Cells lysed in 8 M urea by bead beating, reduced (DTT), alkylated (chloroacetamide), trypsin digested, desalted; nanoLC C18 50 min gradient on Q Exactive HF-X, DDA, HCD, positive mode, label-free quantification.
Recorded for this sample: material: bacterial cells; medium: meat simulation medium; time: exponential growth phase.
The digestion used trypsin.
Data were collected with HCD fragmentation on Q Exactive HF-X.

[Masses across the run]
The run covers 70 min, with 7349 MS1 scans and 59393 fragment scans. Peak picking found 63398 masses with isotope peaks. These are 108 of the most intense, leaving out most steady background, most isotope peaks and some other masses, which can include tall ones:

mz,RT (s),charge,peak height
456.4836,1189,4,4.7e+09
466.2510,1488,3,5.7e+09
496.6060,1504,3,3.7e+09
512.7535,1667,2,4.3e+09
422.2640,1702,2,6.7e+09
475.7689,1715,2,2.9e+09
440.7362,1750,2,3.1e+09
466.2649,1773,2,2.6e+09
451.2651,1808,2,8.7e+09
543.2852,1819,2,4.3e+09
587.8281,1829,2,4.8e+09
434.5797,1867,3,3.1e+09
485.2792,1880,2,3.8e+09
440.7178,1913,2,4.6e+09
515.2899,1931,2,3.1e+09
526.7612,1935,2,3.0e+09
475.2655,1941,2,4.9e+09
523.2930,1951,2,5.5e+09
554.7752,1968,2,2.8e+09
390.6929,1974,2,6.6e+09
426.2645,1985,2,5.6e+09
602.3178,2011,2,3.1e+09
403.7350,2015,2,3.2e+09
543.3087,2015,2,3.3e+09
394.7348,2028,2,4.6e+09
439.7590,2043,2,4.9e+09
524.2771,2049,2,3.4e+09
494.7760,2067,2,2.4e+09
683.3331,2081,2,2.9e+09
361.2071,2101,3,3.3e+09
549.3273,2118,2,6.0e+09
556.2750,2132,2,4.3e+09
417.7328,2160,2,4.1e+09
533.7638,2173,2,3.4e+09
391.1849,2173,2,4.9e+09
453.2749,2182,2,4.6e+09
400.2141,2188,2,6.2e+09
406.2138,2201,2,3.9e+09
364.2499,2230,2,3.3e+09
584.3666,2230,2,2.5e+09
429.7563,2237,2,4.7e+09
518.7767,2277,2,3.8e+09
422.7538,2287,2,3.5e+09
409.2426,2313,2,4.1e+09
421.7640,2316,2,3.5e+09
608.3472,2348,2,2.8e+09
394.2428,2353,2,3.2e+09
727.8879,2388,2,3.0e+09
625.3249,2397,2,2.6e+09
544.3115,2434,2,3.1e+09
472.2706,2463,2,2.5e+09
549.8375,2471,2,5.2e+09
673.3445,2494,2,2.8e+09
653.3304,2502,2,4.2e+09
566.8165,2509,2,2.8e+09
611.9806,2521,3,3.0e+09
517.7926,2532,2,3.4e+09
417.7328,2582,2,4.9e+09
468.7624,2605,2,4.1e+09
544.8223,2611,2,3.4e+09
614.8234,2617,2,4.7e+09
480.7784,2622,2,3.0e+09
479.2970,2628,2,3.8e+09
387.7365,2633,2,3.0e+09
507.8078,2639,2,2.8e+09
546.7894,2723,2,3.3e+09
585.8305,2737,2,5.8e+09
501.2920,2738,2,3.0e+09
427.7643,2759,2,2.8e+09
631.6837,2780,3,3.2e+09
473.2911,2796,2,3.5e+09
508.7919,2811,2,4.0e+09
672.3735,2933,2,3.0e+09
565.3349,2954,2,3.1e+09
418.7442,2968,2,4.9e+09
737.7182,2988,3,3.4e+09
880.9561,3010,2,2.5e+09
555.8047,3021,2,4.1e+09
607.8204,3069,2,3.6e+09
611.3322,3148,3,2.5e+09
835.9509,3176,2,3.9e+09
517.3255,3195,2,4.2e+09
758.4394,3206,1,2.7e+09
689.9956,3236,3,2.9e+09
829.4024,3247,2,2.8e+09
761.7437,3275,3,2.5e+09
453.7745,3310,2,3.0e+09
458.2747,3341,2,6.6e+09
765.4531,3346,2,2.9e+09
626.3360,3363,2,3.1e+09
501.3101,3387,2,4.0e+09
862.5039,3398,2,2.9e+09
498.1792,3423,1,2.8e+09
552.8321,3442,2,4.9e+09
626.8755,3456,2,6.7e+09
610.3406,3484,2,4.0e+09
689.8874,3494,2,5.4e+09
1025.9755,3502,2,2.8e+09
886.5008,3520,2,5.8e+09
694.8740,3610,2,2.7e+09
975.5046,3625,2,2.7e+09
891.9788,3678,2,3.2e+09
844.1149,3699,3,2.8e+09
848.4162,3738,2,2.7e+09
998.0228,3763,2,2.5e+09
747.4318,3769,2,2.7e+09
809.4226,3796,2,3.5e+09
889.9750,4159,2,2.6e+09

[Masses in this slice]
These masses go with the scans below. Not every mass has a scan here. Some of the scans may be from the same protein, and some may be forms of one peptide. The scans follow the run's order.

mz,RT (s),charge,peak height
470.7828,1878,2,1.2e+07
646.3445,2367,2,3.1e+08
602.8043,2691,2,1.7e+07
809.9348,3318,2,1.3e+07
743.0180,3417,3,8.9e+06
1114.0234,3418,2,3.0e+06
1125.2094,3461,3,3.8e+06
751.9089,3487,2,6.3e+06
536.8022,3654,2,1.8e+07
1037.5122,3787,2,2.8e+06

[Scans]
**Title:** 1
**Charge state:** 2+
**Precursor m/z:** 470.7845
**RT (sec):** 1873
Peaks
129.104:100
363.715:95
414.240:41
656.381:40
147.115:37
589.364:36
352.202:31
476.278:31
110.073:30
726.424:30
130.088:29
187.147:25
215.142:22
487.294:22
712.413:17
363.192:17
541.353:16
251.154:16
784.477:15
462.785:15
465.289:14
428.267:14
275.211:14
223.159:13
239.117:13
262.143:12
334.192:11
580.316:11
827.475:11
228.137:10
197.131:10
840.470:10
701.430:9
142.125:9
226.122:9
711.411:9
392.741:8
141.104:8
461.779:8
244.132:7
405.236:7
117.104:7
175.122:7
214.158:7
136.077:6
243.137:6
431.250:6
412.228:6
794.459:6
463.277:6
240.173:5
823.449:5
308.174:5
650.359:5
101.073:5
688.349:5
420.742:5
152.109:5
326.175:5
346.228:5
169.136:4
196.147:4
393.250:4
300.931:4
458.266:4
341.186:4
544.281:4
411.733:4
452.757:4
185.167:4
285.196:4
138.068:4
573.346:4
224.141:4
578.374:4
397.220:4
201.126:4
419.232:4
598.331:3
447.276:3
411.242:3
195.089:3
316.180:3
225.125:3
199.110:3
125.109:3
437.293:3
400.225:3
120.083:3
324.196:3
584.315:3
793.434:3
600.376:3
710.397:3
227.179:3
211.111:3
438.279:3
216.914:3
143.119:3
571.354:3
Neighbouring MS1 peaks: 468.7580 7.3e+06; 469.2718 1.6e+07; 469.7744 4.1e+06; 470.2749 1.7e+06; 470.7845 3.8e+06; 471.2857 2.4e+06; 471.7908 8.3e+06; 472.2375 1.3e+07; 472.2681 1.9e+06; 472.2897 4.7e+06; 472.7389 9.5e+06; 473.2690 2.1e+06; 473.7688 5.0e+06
Top candidate: LTHILTDK
Certainty: 0.99
Lower-ranked matches: none close
Fragment assignments: 110.073 (imm H), 129.104 (y1-H2O), 130.088 (y1-NH3), 147.115 (y1), 187.147 (a2), 197.131 (b2-H2O), 215.142 (b2), 223.159 (int HI-CO), 224.141 (b4-H2O++), 227.179 (int IL), 239.117 (int TH), 244.132 (y2-H2O), 251.154 (int HI), 262.143 (y2), 334.192 (b3-H2O), 352.202 (b3), 363.192 (y3), 363.715 (y6++), 405.236 (y7-H2O++), 414.240 (y7++), 437.293 (a4), 447.276 (b4-H2O), 458.266 (y4-H2O), 461.779 (parent-H2O++), 465.289 (b4), 476.278 (y4), 571.354 (y5-H2O), 578.374 (b5), 589.364 (y5), 726.424 (y6), 827.475 (y7)

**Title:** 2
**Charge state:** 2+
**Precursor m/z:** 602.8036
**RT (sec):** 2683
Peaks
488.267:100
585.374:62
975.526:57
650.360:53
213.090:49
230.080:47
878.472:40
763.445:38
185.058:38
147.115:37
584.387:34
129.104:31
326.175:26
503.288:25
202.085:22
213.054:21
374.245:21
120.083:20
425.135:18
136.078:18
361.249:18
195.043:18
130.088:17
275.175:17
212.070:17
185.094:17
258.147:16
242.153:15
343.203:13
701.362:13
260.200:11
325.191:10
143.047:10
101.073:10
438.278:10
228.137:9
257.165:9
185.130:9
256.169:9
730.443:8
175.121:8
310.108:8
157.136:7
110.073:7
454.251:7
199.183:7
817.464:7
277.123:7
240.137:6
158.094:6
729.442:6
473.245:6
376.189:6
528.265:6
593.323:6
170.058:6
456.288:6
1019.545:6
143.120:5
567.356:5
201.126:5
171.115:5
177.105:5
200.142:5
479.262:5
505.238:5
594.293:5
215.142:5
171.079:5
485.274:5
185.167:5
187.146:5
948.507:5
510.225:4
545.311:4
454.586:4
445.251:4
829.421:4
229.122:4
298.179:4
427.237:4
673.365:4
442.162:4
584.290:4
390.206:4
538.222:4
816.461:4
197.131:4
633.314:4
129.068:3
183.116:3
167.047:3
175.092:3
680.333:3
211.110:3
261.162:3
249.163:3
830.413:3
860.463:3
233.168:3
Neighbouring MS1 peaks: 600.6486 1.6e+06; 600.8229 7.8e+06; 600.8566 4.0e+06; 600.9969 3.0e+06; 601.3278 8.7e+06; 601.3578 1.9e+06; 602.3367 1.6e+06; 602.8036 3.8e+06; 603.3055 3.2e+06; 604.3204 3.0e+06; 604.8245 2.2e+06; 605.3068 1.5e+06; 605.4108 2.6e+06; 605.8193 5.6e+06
Top candidate: DNPDLFEVQK
Certainty: 0.99
Lower-ranked matches: none close
Fragment assignments: 101.073 (imm Q), 120.083 (imm F), 129.104 (y1-H2O), 130.088 (y1-NH3), 147.115 (y1), 185.094 (int PD-CO), 200.142 (int VQ-CO), 201.126 (int DL-CO), 202.085 (a2), 212.070 (b2-H2O), 213.054 (b2-NH3), 213.090 (int PD), 228.137 (int VQ), 229.122 (int DL), 230.080 (b2), 233.168 (int LF-CO), 257.165 (y2-H2O), 258.147 (y2-NH3), 261.162 (int LF), 275.175 (y2), 277.123 (int FE), 310.108 (b3-NH3), 326.175 (int PDL), 374.245 (y3), 376.189 (int DLF), 390.206 (int LFE), 425.135 (b4-NH3), 442.162 (b4), 473.245 (int PDLF), 479.262 (y8-H2O++), 485.274 (y4-H2O), 488.267 (y8++), 503.288 (y4), 505.238 (int DLFE), 538.222 (b5-NH3), 594.293 (parent-NH3++), 650.360 (y5), 701.362 (int PDLFEV), 763.445 (y6), 860.463 (y7-H2O), 878.472 (y7), 975.526 (y8)

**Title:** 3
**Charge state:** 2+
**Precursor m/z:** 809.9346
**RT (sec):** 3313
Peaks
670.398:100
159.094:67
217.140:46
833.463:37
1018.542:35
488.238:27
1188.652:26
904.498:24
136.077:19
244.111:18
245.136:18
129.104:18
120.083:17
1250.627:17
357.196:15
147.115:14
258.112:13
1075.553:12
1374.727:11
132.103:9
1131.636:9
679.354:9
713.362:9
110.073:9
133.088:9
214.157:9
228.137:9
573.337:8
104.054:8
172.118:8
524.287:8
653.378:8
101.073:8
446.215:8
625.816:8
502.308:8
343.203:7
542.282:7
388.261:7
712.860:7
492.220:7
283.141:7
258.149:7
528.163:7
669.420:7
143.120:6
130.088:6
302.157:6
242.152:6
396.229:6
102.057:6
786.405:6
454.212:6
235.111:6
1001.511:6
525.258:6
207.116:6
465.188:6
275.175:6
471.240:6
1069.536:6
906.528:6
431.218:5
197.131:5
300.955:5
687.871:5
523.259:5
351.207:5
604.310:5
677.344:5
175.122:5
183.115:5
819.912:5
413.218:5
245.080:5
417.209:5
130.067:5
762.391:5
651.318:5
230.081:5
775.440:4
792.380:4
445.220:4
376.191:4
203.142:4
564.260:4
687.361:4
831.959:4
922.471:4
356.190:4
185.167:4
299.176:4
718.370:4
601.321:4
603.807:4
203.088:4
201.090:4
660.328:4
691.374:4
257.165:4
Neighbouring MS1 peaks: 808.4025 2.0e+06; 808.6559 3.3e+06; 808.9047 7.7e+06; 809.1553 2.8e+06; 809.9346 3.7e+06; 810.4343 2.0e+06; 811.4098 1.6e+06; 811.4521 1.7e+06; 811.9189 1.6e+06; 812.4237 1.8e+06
Top candidate: MIWGLNAYPANLQK
Certainty: 0.99
Lower-ranked matches: none close
Fragment assignments: 101.073 (imm Q), 104.054 (imm M), 129.104 (y1-H2O), 130.088 (y1-NH3), 136.077 (imm Y), 147.115 (y1), 159.094 (imm W), 207.116 (int AY-CO), 214.157 (int LQ-CO), 217.140 (a2), 228.137 (int LN), 235.111 (int AY), 242.152 (int LQ), 244.111 (int WG), 245.136 (b2), 257.165 (y2-H2O), 258.149 (y2-NH3), 275.175 (y2), 299.176 (int LNA), 357.196 (int IWG), 388.261 (y3), 396.229 (int PANL), 431.218 (b3), 471.240 (int WGLN), 488.238 (b4), 502.308 (y4), 524.287 (int PANLQ), 573.337 (y5), 601.321 (b5), 653.378 (y6-NH3), 670.398 (y6), 679.354 (y12-NH3++), 687.871 (y12++), 786.405 (b7), 833.463 (y7), 904.498 (y8), 1001.511 (y9-NH3), 1018.542 (y9), 1131.636 (y10), 1188.652 (y11), 1374.727 (y12)

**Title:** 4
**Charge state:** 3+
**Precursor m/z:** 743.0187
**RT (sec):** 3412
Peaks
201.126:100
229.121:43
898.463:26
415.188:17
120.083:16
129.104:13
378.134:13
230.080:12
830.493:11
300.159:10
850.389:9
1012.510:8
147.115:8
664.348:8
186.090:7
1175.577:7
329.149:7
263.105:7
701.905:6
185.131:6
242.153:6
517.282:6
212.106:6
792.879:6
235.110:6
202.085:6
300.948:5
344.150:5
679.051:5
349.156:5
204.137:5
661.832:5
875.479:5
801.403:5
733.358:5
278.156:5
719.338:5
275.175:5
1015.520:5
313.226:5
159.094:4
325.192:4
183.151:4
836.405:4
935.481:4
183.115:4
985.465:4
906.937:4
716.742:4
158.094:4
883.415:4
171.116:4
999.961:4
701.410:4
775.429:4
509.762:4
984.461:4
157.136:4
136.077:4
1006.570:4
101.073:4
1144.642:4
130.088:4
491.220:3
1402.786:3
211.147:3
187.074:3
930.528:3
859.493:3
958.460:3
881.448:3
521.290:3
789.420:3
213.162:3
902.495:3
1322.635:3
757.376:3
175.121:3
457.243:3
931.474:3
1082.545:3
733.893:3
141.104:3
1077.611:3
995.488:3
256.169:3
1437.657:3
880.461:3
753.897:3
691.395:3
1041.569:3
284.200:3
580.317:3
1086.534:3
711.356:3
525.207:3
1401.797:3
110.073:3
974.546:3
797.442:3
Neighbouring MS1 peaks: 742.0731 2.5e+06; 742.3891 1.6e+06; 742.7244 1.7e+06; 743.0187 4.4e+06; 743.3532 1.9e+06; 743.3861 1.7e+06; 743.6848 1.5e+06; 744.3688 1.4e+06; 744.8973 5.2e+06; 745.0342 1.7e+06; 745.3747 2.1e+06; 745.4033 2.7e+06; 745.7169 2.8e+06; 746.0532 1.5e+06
Top candidate: DIADIDFDFYNPHFNQAGK
Certainty: 0.99
Lower-ranked matches: none close
Fragment assignments: 101.073 (imm Q), 110.073 (imm H), 120.083 (imm F), 129.104 (y1-H2O), 130.088 (y1-NH3), 136.077 (imm Y), 147.115 (y1), 157.136 (int IA-CO), 185.131 (int IA), 187.074 (int AD), 201.126 (a2), 204.137 (y2), 212.106 (int NP), 229.121 (b2), 235.110 (int DF-CO), 263.105 (int DF), 275.175 (y3), 300.159 (b3), 344.150 (int DID), 378.134 (int DFD), 415.188 (b4), 491.220 (int DIDF), 517.282 (y5), 525.207 (int DFDF), 661.832 (y11++), 664.348 (y6), 719.338 (y12++), 792.879 (y13++), 801.403 (y7), 850.389 (y14++), 881.448 (y8-NH3), 898.463 (y8), 906.937 (y15++), 995.488 (y9-NH3), 999.961 (y17++), 1012.510 (y9), 1175.577 (y10), 1322.635 (y11), 1437.657 (y12)
Likely co-fragmented peptide: LGLPYHVIM[Oxidation]LSTGDMGFSAAK (3+), giving 171.116 (b2), 284.200 (b3), 580.317 (y6), 711.356 (y7), 883.415 (y9), 984.461 (y10)

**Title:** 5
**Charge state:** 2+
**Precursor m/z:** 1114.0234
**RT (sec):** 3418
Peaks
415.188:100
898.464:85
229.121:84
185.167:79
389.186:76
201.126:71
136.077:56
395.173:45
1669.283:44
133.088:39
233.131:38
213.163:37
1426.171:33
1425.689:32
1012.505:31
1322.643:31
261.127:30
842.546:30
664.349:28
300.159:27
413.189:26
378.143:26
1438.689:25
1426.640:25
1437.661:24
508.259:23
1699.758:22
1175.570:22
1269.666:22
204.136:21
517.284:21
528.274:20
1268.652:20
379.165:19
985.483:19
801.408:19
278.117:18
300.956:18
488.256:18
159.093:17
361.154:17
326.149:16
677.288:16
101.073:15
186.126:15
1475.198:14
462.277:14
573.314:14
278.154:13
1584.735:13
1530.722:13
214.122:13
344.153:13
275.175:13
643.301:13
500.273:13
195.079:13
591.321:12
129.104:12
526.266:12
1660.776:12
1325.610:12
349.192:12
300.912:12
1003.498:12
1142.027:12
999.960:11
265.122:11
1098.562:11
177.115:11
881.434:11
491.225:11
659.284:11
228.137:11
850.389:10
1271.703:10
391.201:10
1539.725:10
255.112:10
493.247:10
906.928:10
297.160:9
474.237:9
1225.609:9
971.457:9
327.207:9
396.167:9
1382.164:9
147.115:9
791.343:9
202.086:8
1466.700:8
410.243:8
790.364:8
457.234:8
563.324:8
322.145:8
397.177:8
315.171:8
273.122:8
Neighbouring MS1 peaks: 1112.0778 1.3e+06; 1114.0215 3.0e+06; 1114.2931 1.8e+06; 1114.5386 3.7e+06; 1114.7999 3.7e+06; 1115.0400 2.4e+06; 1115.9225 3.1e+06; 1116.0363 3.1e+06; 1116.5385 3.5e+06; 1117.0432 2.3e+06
The same neutral mass as scan 4, at another charge and at about the same time. Shared peaks include scan 4's y8, y9, y10, y11, y12, y14++, y15++ and y17++.
Top candidate: DIADIDFDFYNPHFNQAGK
Certainty: 0.99
Lower-ranked matches: none close
Fragment assignments: 101.073 (imm Q), 129.104 (y1-H2O), 136.077 (imm Y), 147.115 (y1), 186.126 (y2-H2O), 201.126 (a2), 204.136 (y2), 229.121 (b2), 275.175 (y3), 300.159 (b3), 397.177 (b4-H2O), 415.188 (b4), 517.284 (y5), 528.274 (b5), 643.301 (b6), 664.349 (y6), 790.364 (b7), 801.408 (y7), 850.389 (y14++), 881.434 (y8-NH3), 898.464 (y8), 906.928 (y15++), 999.960 (y17++), 1012.505 (y9), 1175.570 (y10), 1322.643 (y11), 1426.640 (b12), 1437.661 (y12), 1584.735 (y13), 1699.758 (y14)

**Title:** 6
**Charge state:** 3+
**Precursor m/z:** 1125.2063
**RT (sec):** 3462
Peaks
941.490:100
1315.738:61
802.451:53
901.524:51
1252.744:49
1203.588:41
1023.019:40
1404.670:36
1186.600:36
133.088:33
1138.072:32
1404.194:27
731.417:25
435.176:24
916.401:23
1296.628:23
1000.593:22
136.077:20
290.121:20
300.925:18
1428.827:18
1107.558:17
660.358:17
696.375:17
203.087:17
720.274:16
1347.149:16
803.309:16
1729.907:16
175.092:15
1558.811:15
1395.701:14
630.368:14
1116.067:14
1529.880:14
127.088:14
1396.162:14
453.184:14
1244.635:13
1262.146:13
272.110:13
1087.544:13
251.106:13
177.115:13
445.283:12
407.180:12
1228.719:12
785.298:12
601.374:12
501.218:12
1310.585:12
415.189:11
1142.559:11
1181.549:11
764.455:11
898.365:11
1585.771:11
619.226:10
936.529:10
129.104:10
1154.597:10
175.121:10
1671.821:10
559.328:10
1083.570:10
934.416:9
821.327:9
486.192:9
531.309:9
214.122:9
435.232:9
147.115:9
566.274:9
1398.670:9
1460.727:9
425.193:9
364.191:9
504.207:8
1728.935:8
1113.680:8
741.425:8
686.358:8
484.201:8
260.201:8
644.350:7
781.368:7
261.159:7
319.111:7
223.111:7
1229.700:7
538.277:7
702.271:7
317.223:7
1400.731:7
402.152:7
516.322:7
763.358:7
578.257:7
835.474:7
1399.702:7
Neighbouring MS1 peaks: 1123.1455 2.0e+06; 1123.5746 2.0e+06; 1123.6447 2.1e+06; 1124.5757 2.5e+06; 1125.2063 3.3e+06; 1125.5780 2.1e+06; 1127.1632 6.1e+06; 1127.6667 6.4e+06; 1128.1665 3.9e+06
Top candidate: AMSYINTWMTEYPGPSQTKPSLNDEWGIR selected as M+1
Certainty: 0.99
Lower-ranked matches: none close
Fragment assignments: 136.077 (imm Y), 175.092 (a2), 175.121 (y1), 203.087 (b2), 272.110 (b3-H2O), 290.121 (b3), 364.191 (int SYI), 425.193 (a4), 435.176 (b4-H2O), 453.184 (b4), 531.309 (y4), 538.277 (a5), 566.274 (b5), 660.358 (y5), 763.358 (b7-H2O), 781.368 (b7), 941.490 (y17++), 1023.019 (y18++), 1087.544 (y19++), 1138.072 (y20++), 1186.600 (y10), 1203.588 (y21++), 1296.628 (y22++), 1310.585 (b11-H2O), 1347.149 (y23++), 1404.194 (y24++), 1460.727 (y25++), 1585.771 (y27++)

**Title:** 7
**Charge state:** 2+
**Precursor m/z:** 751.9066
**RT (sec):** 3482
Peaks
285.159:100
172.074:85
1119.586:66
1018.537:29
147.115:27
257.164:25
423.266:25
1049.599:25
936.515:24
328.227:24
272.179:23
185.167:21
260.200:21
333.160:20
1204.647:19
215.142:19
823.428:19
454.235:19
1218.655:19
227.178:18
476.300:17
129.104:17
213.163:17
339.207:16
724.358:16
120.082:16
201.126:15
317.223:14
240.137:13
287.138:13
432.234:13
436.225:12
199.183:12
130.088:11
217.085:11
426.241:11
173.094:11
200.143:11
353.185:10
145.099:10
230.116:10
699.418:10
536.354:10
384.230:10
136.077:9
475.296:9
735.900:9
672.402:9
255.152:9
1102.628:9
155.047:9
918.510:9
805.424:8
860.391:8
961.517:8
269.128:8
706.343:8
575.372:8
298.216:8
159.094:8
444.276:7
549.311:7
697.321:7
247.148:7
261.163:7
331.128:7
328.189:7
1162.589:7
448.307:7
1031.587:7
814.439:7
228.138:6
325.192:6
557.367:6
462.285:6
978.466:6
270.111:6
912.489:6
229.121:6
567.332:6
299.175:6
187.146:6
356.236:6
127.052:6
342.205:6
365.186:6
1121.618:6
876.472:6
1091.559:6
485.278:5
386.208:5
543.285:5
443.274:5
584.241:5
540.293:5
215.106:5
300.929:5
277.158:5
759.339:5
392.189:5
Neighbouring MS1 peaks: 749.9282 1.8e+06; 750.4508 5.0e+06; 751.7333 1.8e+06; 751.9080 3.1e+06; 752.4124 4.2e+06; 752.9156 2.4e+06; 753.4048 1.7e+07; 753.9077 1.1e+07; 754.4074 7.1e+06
Top candidate: GNLVTGFDYIYIK
Certainty: 0.99
Lower-ranked matches: none close
Fragment assignments: 120.082 (imm F), 129.104 (y1-H2O), 130.088 (y1-NH3), 136.077 (imm Y), 147.115 (y1), 155.047 (b2-NH3), 172.074 (b2), 257.164 (a3), 260.200 (y2), 285.159 (b3), 356.236 (a4), 384.230 (b4), 392.189 (int DYI), 423.266 (y3), 485.278 (b5), 536.354 (y4), 699.418 (y5), 814.439 (y6), 961.517 (y7), 1018.537 (y8), 1119.586 (y9), 1218.655 (y10)

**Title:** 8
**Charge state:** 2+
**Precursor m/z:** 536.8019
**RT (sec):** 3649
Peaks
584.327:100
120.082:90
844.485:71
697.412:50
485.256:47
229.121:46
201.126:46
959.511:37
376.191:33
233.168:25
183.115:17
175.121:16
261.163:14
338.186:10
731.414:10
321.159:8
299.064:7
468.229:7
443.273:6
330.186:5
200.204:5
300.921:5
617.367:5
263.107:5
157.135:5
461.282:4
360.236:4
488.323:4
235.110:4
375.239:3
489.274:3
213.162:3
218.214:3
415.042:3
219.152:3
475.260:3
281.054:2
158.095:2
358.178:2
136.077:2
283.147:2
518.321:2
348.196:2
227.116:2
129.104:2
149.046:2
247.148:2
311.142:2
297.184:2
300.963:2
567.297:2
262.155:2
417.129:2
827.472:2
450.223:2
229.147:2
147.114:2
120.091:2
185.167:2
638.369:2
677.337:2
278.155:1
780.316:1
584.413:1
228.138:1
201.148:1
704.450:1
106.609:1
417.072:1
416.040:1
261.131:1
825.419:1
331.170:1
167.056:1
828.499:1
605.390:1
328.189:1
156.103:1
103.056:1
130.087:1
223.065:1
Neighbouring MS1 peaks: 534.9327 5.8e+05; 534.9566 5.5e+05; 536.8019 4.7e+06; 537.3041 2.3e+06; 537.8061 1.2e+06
Top candidate: LDFLVFYR
Certainty: 0.99
Lower-ranked matches: none close
Fragment assignments: 120.082 (imm F), 136.077 (imm Y), 158.095 (y1-NH3), 175.121 (y1), 185.167 (int LV-CO), 201.126 (a2), 213.162 (int LV), 219.152 (int VF-CO), 229.121 (b2), 233.168 (int FL-CO), 235.110 (int DF-CO), 247.148 (int VF), 261.163 (int FL), 263.107 (int DF), 283.147 (int FY-CO), 311.142 (int FY), 321.159 (y2-NH3), 338.186 (y2), 348.196 (a3), 358.178 (b3-H2O), 360.236 (int FLV), 376.191 (b3), 461.282 (a4), 468.229 (y3-NH3), 475.260 (int DFLV), 485.256 (y3), 489.274 (b4), 567.297 (y4-NH3), 584.327 (y4), 697.412 (y5), 844.485 (y6), 959.511 (y7)

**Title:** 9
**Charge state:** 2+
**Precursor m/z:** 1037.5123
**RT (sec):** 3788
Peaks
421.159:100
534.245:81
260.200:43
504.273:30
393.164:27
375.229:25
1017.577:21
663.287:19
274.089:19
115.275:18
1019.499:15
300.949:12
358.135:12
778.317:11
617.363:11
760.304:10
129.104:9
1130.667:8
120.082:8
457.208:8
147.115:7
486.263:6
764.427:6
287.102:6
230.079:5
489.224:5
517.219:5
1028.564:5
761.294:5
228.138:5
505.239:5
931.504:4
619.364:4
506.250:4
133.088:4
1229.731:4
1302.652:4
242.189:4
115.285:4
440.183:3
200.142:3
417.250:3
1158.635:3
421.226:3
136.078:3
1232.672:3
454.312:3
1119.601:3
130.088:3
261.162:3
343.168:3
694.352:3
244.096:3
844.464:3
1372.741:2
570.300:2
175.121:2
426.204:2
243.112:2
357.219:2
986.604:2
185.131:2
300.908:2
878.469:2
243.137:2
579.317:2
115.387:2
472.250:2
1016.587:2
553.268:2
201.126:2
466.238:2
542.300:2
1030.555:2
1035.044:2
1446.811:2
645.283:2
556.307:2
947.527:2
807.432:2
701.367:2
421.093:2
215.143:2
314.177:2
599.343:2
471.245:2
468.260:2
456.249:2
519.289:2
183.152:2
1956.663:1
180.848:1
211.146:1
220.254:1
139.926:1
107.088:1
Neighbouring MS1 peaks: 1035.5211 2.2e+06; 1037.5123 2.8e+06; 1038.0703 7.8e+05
Top candidate: no reliable match

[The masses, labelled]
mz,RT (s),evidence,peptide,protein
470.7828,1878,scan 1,LTHILTDK,Acid-resistant locus arl7 (A0ABM9V817)
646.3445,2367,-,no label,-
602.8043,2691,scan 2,DNPDLFEVQK,Acid-resistant locus arl7 (A0ABM9V817)
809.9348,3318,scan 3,MIWGLNAYPANLQK,Uncharacterized protein (A0A9Q3XSI1)
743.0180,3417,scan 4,DIADIDFDFYNPHFNQAGK,Uncharacterized protein (A0A9Q3XSI1)
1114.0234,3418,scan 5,DIADIDFDFYNPHFNQAGK,Uncharacterized protein (A0A9Q3XSI1)
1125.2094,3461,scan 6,AMSYINTWMTEYPGPSQTKPSLNDEWGIR selected as M+1,Uncharacterized protein (A0A9Q3XSI1)
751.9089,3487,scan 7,GNLVTGFDYIYIK,Uncharacterized protein (A0A9Q3XSI1)
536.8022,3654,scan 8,LDFLVFYR,Uncharacterized protein (A0A9Q3XSI1)
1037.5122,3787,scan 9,no label,-

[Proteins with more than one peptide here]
- Scans 1 and 2: 2 peptides of Acid-resistant locus arl7 (C122C_1611, A0ABM9V817). These scans cover residues 81-88 and 212-221 of its 242 residues.
- Scans 3, 4, 5, 6, 7 and 8: 5 peptides of Uncharacterized protein (C122C_1268, A0A9Q3XSI1). These scans cover residues 6-26, 45-63, 87-115 and 125-138 of its 148 residues.